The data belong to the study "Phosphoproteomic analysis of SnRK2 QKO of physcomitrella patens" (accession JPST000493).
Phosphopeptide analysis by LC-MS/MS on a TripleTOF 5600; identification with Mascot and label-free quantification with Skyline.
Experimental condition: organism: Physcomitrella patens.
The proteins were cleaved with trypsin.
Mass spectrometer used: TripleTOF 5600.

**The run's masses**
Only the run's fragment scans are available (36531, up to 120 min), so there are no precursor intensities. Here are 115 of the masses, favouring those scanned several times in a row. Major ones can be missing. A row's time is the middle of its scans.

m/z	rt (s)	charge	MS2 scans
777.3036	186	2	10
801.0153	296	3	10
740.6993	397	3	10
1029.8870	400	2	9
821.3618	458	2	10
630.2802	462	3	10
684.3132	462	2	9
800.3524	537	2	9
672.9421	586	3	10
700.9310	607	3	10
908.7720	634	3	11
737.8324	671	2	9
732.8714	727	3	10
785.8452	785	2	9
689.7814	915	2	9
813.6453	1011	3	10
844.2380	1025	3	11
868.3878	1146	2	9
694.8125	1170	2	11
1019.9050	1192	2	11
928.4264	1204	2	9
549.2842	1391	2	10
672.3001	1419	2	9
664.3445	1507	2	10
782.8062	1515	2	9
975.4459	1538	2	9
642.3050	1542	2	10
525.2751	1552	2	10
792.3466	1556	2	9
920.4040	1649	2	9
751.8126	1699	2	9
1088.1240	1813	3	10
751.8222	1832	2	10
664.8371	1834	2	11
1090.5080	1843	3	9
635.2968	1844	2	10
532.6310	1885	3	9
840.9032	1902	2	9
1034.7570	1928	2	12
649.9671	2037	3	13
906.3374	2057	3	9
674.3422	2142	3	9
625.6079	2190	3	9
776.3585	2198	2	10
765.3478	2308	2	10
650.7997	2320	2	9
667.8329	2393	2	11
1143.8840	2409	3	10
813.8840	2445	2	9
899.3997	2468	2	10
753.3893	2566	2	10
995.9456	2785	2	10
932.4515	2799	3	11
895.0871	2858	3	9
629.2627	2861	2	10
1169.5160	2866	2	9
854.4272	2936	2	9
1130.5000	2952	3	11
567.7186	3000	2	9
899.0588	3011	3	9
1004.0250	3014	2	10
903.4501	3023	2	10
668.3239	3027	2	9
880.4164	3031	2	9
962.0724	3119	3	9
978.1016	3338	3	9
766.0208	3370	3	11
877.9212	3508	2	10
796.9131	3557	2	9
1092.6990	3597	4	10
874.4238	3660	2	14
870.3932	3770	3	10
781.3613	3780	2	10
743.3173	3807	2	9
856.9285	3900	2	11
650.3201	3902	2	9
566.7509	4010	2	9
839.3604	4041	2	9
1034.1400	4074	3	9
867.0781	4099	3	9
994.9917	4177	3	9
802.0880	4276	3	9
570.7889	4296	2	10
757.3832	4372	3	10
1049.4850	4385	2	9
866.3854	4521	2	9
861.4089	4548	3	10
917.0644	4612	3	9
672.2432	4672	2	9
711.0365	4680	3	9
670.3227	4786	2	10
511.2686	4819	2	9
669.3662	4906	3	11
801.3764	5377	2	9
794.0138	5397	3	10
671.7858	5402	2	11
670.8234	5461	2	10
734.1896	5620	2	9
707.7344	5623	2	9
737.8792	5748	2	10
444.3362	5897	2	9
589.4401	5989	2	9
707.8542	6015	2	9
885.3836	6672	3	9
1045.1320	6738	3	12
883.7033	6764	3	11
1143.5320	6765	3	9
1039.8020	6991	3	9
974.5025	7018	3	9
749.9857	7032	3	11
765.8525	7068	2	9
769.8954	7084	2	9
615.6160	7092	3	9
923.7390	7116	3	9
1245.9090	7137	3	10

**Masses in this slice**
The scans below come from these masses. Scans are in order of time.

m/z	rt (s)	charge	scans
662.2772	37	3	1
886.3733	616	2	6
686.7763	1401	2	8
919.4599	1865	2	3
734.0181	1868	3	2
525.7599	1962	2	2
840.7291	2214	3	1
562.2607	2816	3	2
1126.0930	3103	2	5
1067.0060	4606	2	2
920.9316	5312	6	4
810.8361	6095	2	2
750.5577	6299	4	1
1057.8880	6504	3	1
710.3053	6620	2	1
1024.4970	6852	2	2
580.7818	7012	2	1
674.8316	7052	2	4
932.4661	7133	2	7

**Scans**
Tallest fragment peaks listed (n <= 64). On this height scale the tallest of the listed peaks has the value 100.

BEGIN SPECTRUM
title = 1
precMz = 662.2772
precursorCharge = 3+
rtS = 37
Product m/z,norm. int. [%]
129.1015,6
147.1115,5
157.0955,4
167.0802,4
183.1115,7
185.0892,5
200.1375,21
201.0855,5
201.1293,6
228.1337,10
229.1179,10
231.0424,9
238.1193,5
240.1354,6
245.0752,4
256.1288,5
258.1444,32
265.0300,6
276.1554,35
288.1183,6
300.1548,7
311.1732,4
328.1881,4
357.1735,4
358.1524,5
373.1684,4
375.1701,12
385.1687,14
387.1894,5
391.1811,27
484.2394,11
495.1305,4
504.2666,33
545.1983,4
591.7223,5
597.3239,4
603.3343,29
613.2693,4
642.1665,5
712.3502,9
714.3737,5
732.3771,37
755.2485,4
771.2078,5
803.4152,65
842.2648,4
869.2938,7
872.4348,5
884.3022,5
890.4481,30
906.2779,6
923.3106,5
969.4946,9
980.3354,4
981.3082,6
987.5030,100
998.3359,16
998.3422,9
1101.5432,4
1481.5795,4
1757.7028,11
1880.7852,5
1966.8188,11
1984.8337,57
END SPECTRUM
Plausible peptides:
1) NLM(ox)C(gsh)TNPSAEVIDEK (confidence 0.85)
Fragment matches:
  129.1015 y1-18
  147.1115 y1
  200.1375 a2
  201.0855 int. AE
  228.1337 b2
  229.1179 int. EV
  238.1193 int. PSA-18
  245.0752 int. DE
  256.1288 int. PSA
  258.1444 y2-18
  276.1554 y2
  288.1183 int. SAE
  300.1548 int. AEV
  311.1732 b3-64
  328.1881 int. VID
  373.1684 y3-18
  375.1701 b3
  385.1687 int. PSAE
  387.1894 int. SAEV
  391.1811 y3
  484.2394 int. PSAEV
  504.2666 y4
  597.3239 int. PSAEVI
  603.3343 y5
  714.3737 y6-18
  732.3771 y6
  771.2078 int. M(ox)C(gsh)TN
  803.4152 y7
  872.4348 y8-18
  884.3022 b5
  890.4481 y8
  969.4946 y9-18
  980.3354 b6-18
  981.3082 b6-17
  987.5030 y9
  998.3359 b6
  1101.5432 y10
  1481.5795 b11
  1757.7028 y13
  1984.8337 precursor

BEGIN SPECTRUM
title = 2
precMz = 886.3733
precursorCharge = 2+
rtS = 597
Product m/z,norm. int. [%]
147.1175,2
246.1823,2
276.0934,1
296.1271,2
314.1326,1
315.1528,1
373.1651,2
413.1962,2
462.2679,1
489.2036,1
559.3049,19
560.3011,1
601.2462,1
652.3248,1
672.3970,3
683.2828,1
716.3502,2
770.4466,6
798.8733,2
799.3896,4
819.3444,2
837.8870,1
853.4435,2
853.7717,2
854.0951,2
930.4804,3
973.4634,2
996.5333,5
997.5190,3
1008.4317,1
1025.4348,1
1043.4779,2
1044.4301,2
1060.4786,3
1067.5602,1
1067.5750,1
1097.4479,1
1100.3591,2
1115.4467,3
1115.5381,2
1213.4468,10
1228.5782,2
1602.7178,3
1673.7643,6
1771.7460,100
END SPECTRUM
Plausible peptides:
1) APGGYNS(ph)DEEIPSEVK (confidence 0.50)
2) APGGY(ph)NSDEEIPSEVK (confidence 0.40)
Localization is not certain.
Fragment matches, assuming the first:
  246.1823 y2
  559.3049 y5
  672.3970 y6
  930.4804 y8
  1100.3591 b10
  1213.4468 b11
  1228.5782 y11-98
  1771.7460 precursor

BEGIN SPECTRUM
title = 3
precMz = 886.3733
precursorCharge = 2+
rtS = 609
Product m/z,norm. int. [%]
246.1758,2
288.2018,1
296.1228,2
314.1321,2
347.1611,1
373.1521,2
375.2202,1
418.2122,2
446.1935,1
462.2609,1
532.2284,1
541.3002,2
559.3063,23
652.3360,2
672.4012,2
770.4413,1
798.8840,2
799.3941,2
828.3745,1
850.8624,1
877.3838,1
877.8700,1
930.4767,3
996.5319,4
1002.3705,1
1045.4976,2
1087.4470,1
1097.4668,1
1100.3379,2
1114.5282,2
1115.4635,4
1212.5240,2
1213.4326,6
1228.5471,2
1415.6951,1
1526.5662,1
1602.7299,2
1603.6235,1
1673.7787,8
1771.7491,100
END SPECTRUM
Plausible peptides:
1) APGGYNS(ph)DEEIPSEVK (confidence 0.99)
Fragment matches:
  296.1228 int. PSE-18
  314.1321 int. PSE
  375.2202 y3
  462.2609 y4
  541.3002 y5-18
  559.3063 y5
  672.4012 y6
  850.8624 y15^2+
  877.3838 precursor-18^2+
  877.8700 precursor-17^2+
  930.4767 y8
  1002.3705 b10-98
  1045.4976 y9
  1100.3379 b10
  1114.5282 y10-98
  1115.4635 b11-98
  1212.5240 y10
  1213.4326 b11
  1228.5471 y11-98
  1526.5662 b14
  1602.7299 y15-98
  1603.6235 y14

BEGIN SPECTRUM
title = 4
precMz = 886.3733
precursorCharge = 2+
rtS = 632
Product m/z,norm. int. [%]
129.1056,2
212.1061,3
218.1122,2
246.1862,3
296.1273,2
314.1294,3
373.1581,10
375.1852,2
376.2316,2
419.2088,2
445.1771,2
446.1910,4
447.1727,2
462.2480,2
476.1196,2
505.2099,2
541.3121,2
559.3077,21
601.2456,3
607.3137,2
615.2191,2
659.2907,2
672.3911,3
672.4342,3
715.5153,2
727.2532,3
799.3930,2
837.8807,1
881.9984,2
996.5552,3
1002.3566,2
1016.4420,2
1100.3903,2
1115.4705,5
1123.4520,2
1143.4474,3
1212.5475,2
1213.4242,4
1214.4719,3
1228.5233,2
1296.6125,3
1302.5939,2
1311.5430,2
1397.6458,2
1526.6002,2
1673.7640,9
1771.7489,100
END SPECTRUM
Same precursor as scan 3 and at about the same time. Shared peaks include that scan's b11, y5 and y6.
Plausible peptides:
1) APGGYNS(ph)DEEIPSEVK (confidence 0.55)
2) APGGY(ph)NSDEEIPSEVK (confidence 0.35)
Localization is not certain.
Fragment matches, assuming the first:
  462.2480 y4
  559.3077 y5
  672.3911 y6
  727.2532 b7
  1115.4705 b11-98
  1213.4242 b11
  1771.7489 precursor

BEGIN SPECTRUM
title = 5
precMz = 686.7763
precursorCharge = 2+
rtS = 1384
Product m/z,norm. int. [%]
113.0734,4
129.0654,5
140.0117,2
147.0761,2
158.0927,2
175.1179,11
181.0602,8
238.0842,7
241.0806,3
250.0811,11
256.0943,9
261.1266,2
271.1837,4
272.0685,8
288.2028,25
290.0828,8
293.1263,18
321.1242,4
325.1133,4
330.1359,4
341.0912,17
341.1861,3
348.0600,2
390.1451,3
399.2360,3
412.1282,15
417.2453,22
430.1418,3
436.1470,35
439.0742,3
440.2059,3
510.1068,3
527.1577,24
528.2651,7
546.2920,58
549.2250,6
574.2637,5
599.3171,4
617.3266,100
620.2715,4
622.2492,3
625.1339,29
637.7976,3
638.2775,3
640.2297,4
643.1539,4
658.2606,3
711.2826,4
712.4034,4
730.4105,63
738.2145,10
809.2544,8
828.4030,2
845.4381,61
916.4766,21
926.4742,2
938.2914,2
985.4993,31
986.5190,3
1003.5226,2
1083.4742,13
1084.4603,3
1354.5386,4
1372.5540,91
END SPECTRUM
Plausible peptides:
1) EC(cam)S(ph)ADLAEELR (confidence 0.99)
Fragment matches:
  158.0927 y1-17
  175.1179 y1
  272.0685 b2-18
  288.2028 y2
  290.0828 b2
  399.2360 y3-18
  417.2453 y3
  430.1418 b4-98
  439.0742 b3-18
  510.1068 b4-18
  546.2920 y4
  599.3171 y5-18
  617.3266 y5
  622.2492 y10^2+
  625.1339 b5-18
  637.7976 precursor-98^2+
  643.1539 b5
  658.2606 b6-98
  712.4034 y6-18
  730.4105 y6
  738.2145 b6-18
  809.2544 b7-18
  828.4030 y7-17
  845.4381 y7
  916.4766 y8
  938.2914 b8-18
  985.4993 y9-98
  1083.4742 y9
  1372.5540 precursor

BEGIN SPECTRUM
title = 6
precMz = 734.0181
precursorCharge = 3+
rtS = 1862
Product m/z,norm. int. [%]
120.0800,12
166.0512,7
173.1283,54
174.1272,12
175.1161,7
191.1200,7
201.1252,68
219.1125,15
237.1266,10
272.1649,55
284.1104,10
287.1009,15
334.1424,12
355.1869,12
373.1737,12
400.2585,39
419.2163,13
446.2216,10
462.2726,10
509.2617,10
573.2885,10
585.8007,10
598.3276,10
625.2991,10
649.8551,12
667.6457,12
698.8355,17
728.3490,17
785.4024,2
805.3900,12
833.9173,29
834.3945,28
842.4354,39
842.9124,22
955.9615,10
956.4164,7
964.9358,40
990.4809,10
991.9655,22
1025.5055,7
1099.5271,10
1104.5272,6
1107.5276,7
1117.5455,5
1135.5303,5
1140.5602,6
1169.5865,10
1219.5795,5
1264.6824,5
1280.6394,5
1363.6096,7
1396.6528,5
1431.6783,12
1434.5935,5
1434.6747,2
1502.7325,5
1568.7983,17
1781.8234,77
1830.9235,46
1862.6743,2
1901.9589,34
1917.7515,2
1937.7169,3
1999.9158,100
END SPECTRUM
Plausible peptides:
1) SLAFDGNVSSVVGDRES(ph)PRK (confidence 0.70)
2) SLAFDGNVS(ph)SVVGDRESPRK (confidence 0.10)
3) SLAFDGNVSS(ph)VVGDRESPRK (confidence 0.05)
Localization is not certain.
Fragment matches, assuming the first:
  120.0800 imm(F)
  173.1283 a2
  191.1200 int. AF-28
  201.1252 b2
  219.1125 int. AF
  272.1649 b3
  287.1009 int. DGN
  334.1424 int. AFD
  598.3276 y5-98
  649.8551 y12-98^2+
  698.8355 y12^2+
  728.3490 precursor-17^3+
  805.3900 y14^2+
  834.3945 y6-18
  842.4354 y16-98^2+
  956.4164 y17-17^2+
  964.9358 y17^2+
  991.9655 y18-17^2+
  1396.6528 y12
  1568.7983 y15-98
  1781.8234 y16
  1830.9235 y17-98
  1901.9589 y18-98
  1999.9158 y18

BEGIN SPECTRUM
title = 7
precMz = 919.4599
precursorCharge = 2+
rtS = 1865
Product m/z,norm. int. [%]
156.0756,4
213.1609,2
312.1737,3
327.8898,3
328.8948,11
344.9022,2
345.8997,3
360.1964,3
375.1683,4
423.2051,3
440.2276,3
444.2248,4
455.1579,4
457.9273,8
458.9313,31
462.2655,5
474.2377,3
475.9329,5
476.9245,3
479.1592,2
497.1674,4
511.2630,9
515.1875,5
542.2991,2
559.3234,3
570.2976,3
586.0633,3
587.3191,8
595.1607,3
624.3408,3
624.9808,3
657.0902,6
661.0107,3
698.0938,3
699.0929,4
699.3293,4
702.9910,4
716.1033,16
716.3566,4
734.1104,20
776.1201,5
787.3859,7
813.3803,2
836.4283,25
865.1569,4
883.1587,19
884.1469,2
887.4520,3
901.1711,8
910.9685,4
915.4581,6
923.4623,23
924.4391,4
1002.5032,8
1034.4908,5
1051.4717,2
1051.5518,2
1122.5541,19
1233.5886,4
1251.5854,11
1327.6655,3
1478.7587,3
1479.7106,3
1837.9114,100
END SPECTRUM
Plausible peptides:
1) VLM(ox)NLEAQSPDIAQGVH (confidence 0.99)
Fragment matches:
  156.0756 y1
  213.1609 b2
  360.1964 b3
  375.1683 int. LM(ox)N
  423.2051 y4-17
  440.2276 y4
  474.2377 b4
  511.2630 y5
  559.3234 a5
  570.2976 b5-17
  587.3191 b5
  624.3408 y6
  699.3293 b6-17
  716.3566 b6
  813.3803 y15^2+
  836.4283 y8
  915.4581 b8
  923.4623 y9
  1002.5032 b9
  1034.4908 y10-17
  1122.5541 y11
  1233.5886 y12-18
  1251.5854 y12
  1327.6655 b12
  1837.9114 precursor

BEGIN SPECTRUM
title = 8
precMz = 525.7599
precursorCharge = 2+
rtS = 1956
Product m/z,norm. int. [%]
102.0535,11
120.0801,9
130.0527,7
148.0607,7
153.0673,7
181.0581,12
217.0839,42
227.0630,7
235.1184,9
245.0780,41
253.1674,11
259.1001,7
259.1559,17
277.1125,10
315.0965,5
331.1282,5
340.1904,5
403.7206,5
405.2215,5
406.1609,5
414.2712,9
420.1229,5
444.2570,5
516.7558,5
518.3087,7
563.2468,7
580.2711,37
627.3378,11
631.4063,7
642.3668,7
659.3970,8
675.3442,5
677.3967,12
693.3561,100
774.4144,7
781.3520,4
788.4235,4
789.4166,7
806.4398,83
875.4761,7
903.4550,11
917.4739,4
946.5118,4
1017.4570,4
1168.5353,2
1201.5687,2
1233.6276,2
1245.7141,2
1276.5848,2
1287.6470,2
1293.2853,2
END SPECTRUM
Plausible peptides:
1) DEIIRFEE (confidence 0.99)
Fragment matches:
  102.0535 imm(E)
  120.0801 imm(F)
  148.0607 y1
  217.0839 a2
  227.0630 b2-18
  245.0780 b2
  403.7206 y6^2+
  406.1609 y3-18
  516.7558 precursor-18^2+
  563.2468 y4-17
  580.2711 y4
  675.3442 y5-18
  693.3561 y5
  774.4144 b6
  788.4235 y6-18
  789.4166 y6-17
  806.4398 y6
  903.4550 b7
  917.4739 y7-18

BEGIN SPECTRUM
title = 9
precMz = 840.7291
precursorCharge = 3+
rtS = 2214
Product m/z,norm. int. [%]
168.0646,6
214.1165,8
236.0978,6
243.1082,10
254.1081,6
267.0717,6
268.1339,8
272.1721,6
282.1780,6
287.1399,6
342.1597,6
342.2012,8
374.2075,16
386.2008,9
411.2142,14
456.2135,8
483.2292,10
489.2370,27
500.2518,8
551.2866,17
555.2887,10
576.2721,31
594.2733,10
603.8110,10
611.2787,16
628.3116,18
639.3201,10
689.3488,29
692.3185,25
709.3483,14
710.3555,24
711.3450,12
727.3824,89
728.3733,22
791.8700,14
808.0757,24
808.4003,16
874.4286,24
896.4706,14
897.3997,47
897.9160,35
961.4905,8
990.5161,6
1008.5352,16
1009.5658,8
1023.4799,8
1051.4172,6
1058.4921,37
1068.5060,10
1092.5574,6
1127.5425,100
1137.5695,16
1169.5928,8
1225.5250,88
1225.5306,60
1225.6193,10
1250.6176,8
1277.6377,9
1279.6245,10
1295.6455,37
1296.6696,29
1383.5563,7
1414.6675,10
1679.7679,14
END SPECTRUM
Plausible peptides:
1) TANVNQVPALESAPSS(ph)GQLSDAQR (confidence 0.75)
2) TANVNQVPALESAPS(ph)SGQLSDAQR (confidence 0.25)
Localization is not certain.
Fragment matches, assuming the first:
  214.1165 int. NV
  243.1082 int. NQ
  282.1780 int. PAL
  287.1399 b3
  374.2075 y3
  386.2008 b4
  456.2135 int. NVNQ
  483.2292 b5-17
  489.2370 y4
  500.2518 b5
  576.2721 y5
  611.2787 b6-17
  628.3116 b6
  689.3488 y6
  709.3483 b7-18
  710.3555 b7-17
  727.3824 b7
  808.0757 precursor-98^3+
  874.4286 y8
  897.3997 y17^2+
  990.5161 b10-18
  1008.5352 b10
  1127.5425 y11-98
  1137.5695 b11
  1225.5250 y11
  1277.6377 b13-18
  1295.6455 b13
  1383.5563 y13
  1414.6675 y14-98

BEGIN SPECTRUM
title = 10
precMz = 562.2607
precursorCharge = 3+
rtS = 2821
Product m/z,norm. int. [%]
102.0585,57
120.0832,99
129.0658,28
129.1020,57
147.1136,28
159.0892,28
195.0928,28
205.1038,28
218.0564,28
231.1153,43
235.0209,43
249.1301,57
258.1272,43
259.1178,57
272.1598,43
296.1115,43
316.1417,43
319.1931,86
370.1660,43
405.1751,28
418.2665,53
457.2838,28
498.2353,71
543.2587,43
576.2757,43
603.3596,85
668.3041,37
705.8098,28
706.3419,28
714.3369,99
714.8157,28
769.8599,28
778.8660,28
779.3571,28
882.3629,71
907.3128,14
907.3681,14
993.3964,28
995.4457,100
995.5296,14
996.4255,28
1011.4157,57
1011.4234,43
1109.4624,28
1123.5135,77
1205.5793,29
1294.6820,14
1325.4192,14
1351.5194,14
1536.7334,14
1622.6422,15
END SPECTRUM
Plausible peptides:
1) GAEFGVIC(gsh)NAVTAK (confidence 0.85)
Fragment matches:
  120.0832 imm(F)
  129.0658 b2
  129.1020 y1-18
  147.1136 y1
  272.1598 int. AVT
  319.1931 y3
  405.1751 b4
  418.2665 y4
  543.2587 b6-18
  714.3369 y11^2+
  769.8599 y12-18^2+
  778.8660 y12^2+
  993.3964 y7-18
  1011.4234 y7
  1205.5793 y9-18

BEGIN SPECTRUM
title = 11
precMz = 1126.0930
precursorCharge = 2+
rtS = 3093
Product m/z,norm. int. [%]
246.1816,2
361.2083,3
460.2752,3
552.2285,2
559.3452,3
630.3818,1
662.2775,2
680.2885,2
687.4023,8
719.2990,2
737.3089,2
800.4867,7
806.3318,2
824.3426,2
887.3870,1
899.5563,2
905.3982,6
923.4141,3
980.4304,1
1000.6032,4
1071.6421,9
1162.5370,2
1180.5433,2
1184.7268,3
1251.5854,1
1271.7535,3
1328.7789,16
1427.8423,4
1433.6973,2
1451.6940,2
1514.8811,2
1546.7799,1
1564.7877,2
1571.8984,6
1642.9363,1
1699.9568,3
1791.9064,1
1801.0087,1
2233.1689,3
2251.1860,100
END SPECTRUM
Plausible peptides:
1) STDFTGAGSVGSIATVIGAVVDVK (confidence 0.99)
Fragment matches:
  246.1816 y2
  361.2083 y3
  460.2752 y4
  552.2285 b5
  559.3452 y5
  630.3818 y6
  662.2775 b7-18
  680.2885 b7
  687.4023 y7
  719.2990 b8-18
  737.3089 b8
  800.4867 y8
  806.3318 b9-18
  824.3426 b9
  899.5563 y9
  905.3982 b10-18
  923.4141 b10
  980.4304 b11
  1000.6032 y10
  1071.6421 y11
  1162.5370 b13-18
  1180.5433 b13
  1184.7268 y12
  1251.5854 b14
  1271.7535 y13
  1328.7789 y14
  1427.8423 y15
  1433.6973 b16-18
  1451.6940 b16
  1514.8811 y16
  1546.7799 b17-18
  1564.7877 b17
  1571.8984 y17
  1642.9363 y18
  1699.9568 y19
  1791.9064 b20
  1801.0087 y20
  2251.1860 precursor

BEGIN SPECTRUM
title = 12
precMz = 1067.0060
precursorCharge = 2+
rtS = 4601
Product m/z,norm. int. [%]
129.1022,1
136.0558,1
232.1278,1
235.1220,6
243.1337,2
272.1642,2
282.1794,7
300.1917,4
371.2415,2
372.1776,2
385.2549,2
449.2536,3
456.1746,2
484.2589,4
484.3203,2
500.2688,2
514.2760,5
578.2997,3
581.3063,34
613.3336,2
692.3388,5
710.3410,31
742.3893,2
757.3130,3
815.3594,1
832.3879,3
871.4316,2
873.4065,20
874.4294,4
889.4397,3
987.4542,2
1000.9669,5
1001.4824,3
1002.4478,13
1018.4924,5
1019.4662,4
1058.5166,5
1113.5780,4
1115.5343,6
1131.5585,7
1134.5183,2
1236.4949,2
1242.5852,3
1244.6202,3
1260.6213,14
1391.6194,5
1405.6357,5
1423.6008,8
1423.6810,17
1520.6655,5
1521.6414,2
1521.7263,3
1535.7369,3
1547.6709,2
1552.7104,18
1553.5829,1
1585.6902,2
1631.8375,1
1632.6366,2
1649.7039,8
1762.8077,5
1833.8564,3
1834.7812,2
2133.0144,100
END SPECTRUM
Plausible peptides:
1) VSIALEEM(ox)ELEYEPHTIN (confidence 0.99)
Fragment matches:
  235.1220 int. PH
  243.1337 int. LE
  282.1794 b3-18
  300.1917 b3
  372.1776 int. LEE
  449.2536 int. PHTI
  484.2589 y4
  484.3203 b5
  581.3063 y5
  692.3388 y6-18
  710.3410 y6
  742.3893 b7
  871.4316 b8-18
  873.4065 y7
  889.4397 b8
  1000.9669 b17^2+
  1002.4478 y8
  1018.4924 b9
  1115.5343 y9
  1131.5585 b10
  1242.5852 b11-18
  1260.6213 b11
  1391.6194 y11
  1405.6357 b12-18
  1423.6810 b12
  1520.6655 y12
  1552.7104 b13
  1649.7039 y13
  1762.8077 y14
  1833.8564 y15
  2133.0144 precursor

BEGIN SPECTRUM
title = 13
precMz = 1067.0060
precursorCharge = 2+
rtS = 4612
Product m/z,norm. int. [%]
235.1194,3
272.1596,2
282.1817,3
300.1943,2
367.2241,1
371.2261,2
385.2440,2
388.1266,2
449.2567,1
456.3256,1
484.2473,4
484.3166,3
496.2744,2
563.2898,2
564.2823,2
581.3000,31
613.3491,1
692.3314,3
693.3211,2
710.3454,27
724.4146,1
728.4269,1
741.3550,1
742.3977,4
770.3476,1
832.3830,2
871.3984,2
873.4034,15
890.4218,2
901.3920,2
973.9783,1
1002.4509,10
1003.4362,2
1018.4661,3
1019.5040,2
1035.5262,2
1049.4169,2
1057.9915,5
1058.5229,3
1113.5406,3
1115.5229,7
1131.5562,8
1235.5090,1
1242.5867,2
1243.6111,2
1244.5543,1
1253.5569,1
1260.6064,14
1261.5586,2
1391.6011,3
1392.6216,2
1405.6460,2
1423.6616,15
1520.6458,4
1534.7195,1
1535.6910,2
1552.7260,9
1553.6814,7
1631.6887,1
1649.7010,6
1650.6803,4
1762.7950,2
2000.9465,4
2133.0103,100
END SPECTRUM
Same precursor as scan 12 and at about the same time. Shared peaks include scan 12's y6, y7, y8, y9, y11, y12, y13 and y14.
Plausible peptides:
1) VSIALEEM(ox)ELEYEPHTIN (confidence 0.99)
Fragment matches:
  235.1194 int. PH
  272.1596 int. SIA
  282.1817 b3-18
  300.1943 b3
  371.2261 b4
  385.2440 int. SIAL
  484.2473 y4
  484.3166 b5
  563.2898 y5-18
  564.2823 y5-17
  581.3000 y5
  613.3491 b6
  692.3314 y6-18
  693.3211 y6-17
  710.3454 y6
  742.3977 b7
  873.4034 y7
  1002.4509 y8
  1018.4661 b9
  1057.9915 precursor-18^2+
  1113.5406 b10-18
  1115.5229 y9
  1131.5562 b10
  1242.5867 b11-18
  1260.6064 b11
  1391.6011 y11
  1405.6460 b12-18
  1423.6616 b12
  1520.6458 y12
  1534.7195 b13-18
  1552.7260 b13
  1631.6887 y13-18
  1649.7010 y13
  1762.7950 y14
  2000.9465 b17
  2133.0103 precursor

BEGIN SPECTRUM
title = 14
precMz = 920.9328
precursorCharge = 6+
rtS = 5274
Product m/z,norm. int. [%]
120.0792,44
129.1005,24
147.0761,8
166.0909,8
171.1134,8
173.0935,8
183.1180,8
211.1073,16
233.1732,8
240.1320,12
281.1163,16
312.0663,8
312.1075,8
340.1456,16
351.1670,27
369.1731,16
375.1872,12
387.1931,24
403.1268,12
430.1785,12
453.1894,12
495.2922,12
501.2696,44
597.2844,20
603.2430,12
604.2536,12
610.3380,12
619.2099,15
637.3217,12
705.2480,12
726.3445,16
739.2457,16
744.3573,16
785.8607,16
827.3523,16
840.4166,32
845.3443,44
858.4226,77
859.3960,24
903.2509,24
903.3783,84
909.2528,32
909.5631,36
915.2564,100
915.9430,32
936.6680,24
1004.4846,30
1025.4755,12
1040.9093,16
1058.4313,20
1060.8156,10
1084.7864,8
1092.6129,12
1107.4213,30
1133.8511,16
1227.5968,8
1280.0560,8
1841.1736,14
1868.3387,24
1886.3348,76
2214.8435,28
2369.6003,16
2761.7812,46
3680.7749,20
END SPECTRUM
Plausible peptides: unassigned

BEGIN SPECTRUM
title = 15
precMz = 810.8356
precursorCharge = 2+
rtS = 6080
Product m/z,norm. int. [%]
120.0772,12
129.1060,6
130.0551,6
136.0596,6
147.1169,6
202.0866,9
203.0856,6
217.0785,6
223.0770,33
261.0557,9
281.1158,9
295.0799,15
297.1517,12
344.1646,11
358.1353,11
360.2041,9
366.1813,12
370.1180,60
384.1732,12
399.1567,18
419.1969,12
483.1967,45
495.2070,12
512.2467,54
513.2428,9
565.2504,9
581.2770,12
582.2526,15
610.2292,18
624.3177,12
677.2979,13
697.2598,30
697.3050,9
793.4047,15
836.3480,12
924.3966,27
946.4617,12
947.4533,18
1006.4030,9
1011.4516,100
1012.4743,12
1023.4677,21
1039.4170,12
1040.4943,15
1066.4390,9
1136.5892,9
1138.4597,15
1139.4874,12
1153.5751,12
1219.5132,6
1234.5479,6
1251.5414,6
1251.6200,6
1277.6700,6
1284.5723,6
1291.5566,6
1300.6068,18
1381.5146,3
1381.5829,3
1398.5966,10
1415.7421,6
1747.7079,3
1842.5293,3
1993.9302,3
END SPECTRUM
Plausible peptides:
1) NSQS(ph)LSLNDVLM(ox)M(ox)G (confidence 0.70)
2) NS(ph)QSLSLNDVLM(ox)M(ox)G (confidence 0.25)
Localization is not certain.
Fragment matches, assuming the first:
  202.0866 b2
  223.0770 y2
  295.0799 int. M(ox)M(ox)
  370.1180 y3
  399.1567 b4-98
  419.1969 y4-64
  483.1967 y4
  512.2467 b5-98
  582.2526 y5
  610.2292 b5
  697.2598 b6
  697.3050 y6
  924.3966 b8
  947.4533 y9-64
  1011.4516 y9
  1039.4170 b9
  1040.4943 b10-98
  1138.4597 b10
  1153.5751 b11-98
  1234.5479 b11-17
  1251.5414 b11
  1291.5566 y11
  1300.6068 b12-98
  1381.5829 b12-17
  1398.5966 b12

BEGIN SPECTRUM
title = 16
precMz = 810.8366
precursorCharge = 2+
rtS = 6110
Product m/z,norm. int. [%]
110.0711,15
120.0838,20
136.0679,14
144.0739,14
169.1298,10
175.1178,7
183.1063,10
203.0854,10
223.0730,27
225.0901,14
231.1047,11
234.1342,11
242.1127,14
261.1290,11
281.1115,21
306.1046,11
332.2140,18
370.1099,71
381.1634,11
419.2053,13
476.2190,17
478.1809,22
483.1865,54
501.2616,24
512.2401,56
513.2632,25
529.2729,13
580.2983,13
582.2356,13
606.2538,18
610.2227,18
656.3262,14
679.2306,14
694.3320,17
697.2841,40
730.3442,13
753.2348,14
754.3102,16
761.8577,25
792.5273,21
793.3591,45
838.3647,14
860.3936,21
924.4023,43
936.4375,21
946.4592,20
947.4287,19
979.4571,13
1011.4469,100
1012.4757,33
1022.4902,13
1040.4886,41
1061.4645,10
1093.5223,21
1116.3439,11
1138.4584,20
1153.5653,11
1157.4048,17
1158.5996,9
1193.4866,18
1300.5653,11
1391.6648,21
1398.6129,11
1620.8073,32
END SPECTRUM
Plausible peptides:
1) NS(ph)QSLSLNDVLM(ox)M(ox)G (confidence 0.50)
2) NSQS(ph)LSLNDVLM(ox)M(ox)G (confidence 0.40)
Localization is not certain.
Fragment matches, assuming the first:
  223.0730 y2
  370.1099 y3
  483.1865 y4
  512.2401 b5-98
  610.2227 b5
  679.2306 b6-18
  697.2841 y6
  761.8577 precursor-98^2+
  924.4023 y8
  1011.4469 y9
  1040.4886 b10-98
  1138.4584 b10
  1153.5653 b11-98
  1398.6129 b12

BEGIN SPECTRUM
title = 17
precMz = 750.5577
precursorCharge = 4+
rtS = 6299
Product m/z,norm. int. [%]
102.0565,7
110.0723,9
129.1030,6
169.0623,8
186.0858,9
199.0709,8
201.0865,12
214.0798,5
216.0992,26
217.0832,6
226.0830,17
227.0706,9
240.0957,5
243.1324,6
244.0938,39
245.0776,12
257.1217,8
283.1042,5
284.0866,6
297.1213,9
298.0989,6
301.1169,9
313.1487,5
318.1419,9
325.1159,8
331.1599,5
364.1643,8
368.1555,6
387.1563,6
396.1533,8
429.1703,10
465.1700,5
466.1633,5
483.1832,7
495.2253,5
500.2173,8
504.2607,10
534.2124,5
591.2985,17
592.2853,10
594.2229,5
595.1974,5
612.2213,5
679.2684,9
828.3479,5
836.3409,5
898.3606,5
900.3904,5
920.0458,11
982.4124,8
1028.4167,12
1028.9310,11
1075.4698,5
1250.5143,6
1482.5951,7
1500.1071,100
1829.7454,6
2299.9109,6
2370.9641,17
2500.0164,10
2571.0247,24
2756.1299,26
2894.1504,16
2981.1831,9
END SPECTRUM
Plausible peptides:
1) NEGQAEADEPEHVEEHTDM(ox)EDSKDEL (confidence 0.90)
Fragment matches:
  102.0565 imm(E)
  110.0723 imm(H)
  199.0709 int. TD-18
  201.0865 int. AE
  216.0992 a2
  217.0832 int. TD
  226.0830 b2-18
  227.0706 b2-17
  243.1324 y2-18
  244.0938 b2
  245.0776 int. DE
  283.1042 b3-18
  284.0866 b3-17
  301.1169 b3
  331.1599 int. DSK
  364.1643 int. PEH
  368.1555 int. EHT
  396.1533 int. EEH
  429.1703 b4
  483.1832 b5-17
  495.2253 int. EHVE
  500.2173 b5
  504.2607 y4
  591.2985 y5
  612.2213 b6-17
  982.4124 y8
  1028.4167 y17^2+
  1250.5143 y21^2+
  1500.1071 precursor^2+
  1829.7454 y15
  2299.9109 y19
  2370.9641 y20
  2500.0164 y21
  2571.0247 y22
  2756.1299 y24

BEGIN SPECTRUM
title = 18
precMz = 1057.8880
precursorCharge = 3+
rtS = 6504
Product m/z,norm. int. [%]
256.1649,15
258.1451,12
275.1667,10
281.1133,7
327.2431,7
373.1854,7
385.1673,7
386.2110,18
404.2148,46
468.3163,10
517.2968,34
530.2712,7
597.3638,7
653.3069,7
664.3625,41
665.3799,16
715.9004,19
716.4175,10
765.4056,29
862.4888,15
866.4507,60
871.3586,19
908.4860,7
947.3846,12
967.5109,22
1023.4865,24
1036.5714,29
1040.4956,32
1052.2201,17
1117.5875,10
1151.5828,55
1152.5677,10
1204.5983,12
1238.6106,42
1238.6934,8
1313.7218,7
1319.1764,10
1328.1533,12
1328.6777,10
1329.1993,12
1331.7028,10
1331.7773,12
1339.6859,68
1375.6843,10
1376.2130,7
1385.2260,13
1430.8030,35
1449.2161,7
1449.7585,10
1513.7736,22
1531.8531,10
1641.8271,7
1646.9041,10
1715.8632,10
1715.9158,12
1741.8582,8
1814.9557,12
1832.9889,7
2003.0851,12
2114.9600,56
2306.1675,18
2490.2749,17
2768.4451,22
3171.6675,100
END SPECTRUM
Plausible peptides:
1) AAIVLEQHPGTTIVTDSVTSDGLTTFIEQK (confidence 0.99)
Fragment matches:
  256.1649 b3
  258.1451 y2-17
  275.1667 y2
  386.2110 y3-18
  404.2148 y3
  468.3163 b5
  517.2968 y4
  597.3638 b6
  664.3625 y5
  715.9004 b14^2+
  765.4056 y6
  862.4888 b8
  866.4507 y7
  908.4860 b18-17^2+
  967.5109 b19^2+
  1036.5714 y9
  1052.2201 precursor-17^3+
  1117.5875 b11
  1151.5828 y10
  1238.6106 y11
  1313.7218 b13-18
  1319.1764 b26-18^2+
  1328.1533 b26^2+
  1339.6859 y12
  1376.2130 b27-17^2+
  1430.8030 b14
  1449.2161 b28^2+
  1449.7585 y27-18^2+
  1531.8531 b15
  1646.9041 b16
  1715.9158 b17-18
  1741.8582 y16
  1814.9557 b18-18
  1832.9889 b18
  2306.1675 b23
  2490.2749 b25-18
  2768.4451 b27

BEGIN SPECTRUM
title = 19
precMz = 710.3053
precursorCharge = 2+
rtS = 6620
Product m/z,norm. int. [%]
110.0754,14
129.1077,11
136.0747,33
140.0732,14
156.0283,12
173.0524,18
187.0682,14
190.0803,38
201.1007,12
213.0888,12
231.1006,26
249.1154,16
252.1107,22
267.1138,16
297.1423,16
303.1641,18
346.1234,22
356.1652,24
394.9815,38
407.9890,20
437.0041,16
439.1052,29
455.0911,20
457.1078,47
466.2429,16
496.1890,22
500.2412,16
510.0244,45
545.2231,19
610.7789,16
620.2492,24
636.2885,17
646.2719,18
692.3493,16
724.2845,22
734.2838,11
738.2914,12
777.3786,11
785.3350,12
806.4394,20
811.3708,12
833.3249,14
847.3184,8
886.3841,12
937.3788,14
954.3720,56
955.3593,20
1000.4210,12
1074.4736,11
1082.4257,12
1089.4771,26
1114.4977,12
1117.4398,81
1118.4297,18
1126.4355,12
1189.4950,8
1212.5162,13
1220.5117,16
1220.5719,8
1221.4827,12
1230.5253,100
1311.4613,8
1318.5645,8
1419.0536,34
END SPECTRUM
Plausible peptides:
1) TEDINHEDYLNG (confidence 0.99)
Fragment matches:
  136.0747 imm(Y)
  173.0524 y2-17
  190.0803 y2
  213.0888 b2-18
  231.1006 b2
  303.1641 y3
  346.1234 b3
  954.3720 b8
  1074.4736 y9
  1117.4398 b9
  1189.4950 y10
  1212.5162 b10-18
  1230.5253 b10
  1318.5645 y11

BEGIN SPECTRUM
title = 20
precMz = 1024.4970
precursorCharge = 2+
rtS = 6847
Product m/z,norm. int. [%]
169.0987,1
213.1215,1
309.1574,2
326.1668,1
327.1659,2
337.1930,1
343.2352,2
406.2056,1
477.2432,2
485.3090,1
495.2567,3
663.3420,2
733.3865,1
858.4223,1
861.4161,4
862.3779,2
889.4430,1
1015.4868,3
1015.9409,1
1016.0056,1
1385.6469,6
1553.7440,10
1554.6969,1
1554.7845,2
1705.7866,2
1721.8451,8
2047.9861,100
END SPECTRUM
Plausible peptides:
1) PASAPAPAPESVDDEEAAPVK (confidence 0.90)
Fragment matches:
  169.0987 b2
  309.1574 b4-18
  327.1659 b4
  343.2352 y3
  406.2056 b5-18
  477.2432 b6-18
  485.3090 y5
  495.2567 b6
  663.3420 b8
  858.4223 y8
  861.4161 y17^2+
  889.4430 b10
  1015.4868 precursor-18^2+
  1385.6469 y13
  1553.7440 y15
  2047.9861 precursor

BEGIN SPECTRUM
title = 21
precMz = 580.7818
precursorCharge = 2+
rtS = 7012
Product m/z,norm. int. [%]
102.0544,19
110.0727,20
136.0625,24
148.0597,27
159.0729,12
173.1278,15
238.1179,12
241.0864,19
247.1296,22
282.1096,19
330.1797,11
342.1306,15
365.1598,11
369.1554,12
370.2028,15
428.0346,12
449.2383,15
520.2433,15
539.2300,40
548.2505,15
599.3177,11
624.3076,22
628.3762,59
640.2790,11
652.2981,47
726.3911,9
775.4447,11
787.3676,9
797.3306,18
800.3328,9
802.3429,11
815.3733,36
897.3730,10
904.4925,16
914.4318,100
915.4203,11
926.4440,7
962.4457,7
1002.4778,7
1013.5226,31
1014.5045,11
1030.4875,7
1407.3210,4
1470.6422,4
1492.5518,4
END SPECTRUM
Plausible peptides:
1) SAENHLYVVE (confidence 0.99)
Fragment matches:
  102.0544 imm(E)
  110.0727 imm(H)
  148.0597 y1
  247.1296 y2
  539.2300 b5
  624.3076 a6
  652.2981 b6
  787.3676 a7
  815.3733 b7
  914.4318 b8
  1002.4778 y8
  1013.5226 b9

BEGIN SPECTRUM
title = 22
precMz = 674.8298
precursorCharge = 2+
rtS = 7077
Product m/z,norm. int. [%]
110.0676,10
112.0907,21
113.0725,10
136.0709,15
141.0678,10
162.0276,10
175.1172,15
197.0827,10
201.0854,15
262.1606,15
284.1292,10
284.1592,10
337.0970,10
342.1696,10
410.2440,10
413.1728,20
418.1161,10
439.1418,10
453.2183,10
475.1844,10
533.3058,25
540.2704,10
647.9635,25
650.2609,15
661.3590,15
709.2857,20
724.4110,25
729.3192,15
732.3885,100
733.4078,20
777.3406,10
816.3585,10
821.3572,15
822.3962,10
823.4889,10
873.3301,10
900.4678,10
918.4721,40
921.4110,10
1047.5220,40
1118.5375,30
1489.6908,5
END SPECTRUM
Plausible peptides:
1) ETAEWAQGTISR (confidence 0.99)
Fragment matches:
  175.1172 y1
  201.0854 int. AE
  284.1292 b3-18
  413.1728 b4-18
  533.3058 y5
  661.3590 y6
  732.3885 y7
  816.3585 b7
  900.4678 y8-18
  918.4721 y8
  1047.5220 y9
  1118.5375 y10

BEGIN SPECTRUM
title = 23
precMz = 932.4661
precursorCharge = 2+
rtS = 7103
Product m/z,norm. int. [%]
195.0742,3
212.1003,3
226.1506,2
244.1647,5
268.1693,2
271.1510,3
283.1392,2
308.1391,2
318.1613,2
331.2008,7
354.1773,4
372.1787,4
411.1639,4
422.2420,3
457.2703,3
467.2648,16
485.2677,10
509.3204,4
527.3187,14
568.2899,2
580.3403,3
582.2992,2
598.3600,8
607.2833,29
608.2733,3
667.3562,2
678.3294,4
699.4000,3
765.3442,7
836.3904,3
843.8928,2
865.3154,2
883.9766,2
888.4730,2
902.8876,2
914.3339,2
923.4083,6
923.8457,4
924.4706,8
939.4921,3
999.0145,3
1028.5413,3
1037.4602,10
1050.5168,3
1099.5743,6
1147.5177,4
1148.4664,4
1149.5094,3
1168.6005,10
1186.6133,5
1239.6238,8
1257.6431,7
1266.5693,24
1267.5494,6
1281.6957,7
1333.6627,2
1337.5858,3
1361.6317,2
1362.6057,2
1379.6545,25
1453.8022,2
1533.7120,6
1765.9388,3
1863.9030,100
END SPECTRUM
Plausible peptides:
1) AAQTIITQNSASAPVS(ph)PK (confidence 0.99)
Fragment matches:
  244.1647 y2
  354.1773 b4-18
  411.1639 y3
  467.2648 b5-18
  485.2677 b5
  580.3403 b6-18
  598.3600 b6
  607.2833 y5
  678.3294 y6
  699.4000 b7
  765.3442 y7
  836.3904 y8
  923.4083 y9
  924.4706 b9-17
  939.4921 y10-98
  1028.5413 b10
  1037.4602 y10
  1099.5743 b11
  1147.5177 y11-18
  1168.6005 b12-18
  1186.6133 b12
  1239.6238 b13-18
  1257.6431 b13
  1266.5693 y12
  1281.6957 y13-98
  1361.6317 y13-18
  1362.6057 y13-17
  1379.6545 y13

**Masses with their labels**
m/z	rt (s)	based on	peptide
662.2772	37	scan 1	NLM(ox)C(gsh)TNPSAEVIDEK
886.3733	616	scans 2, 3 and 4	APGGYNS(ph)DEEIPSEVK
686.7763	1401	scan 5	EC(cam)S(ph)ADLAEELR
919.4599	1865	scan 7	VLM(ox)NLEAQSPDIAQGVH
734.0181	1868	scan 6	SLAFDGNVSSVVGDRES(ph)PRK (site uncertain)
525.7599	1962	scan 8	DEIIRFEE
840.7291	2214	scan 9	TANVNQVPALESAPSS(ph)GQLSDAQR (site uncertain)
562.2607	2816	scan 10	GAEFGVIC(gsh)NAVTAK
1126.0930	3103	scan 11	STDFTGAGSVGSIATVIGAVVDVK
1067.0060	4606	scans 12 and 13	VSIALEEM(ox)ELEYEPHTIN
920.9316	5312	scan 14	no label
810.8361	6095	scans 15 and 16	NSQS(ph)LSLNDVLM(ox)M(ox)G (site uncertain)
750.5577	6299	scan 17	NEGQAEADEPEHVEEHTDM(ox)EDSKDEL
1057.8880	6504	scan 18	AAIVLEQHPGTTIVTDSVTSDGLTTFIEQK
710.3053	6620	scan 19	TEDINHEDYLNG
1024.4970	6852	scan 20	PASAPAPAPESVDDEEAAPVK
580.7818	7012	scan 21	SAENHLYVVE
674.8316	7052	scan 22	ETAEWAQGTISR
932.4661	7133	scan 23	AAQTIITQNSASAPVS(ph)PK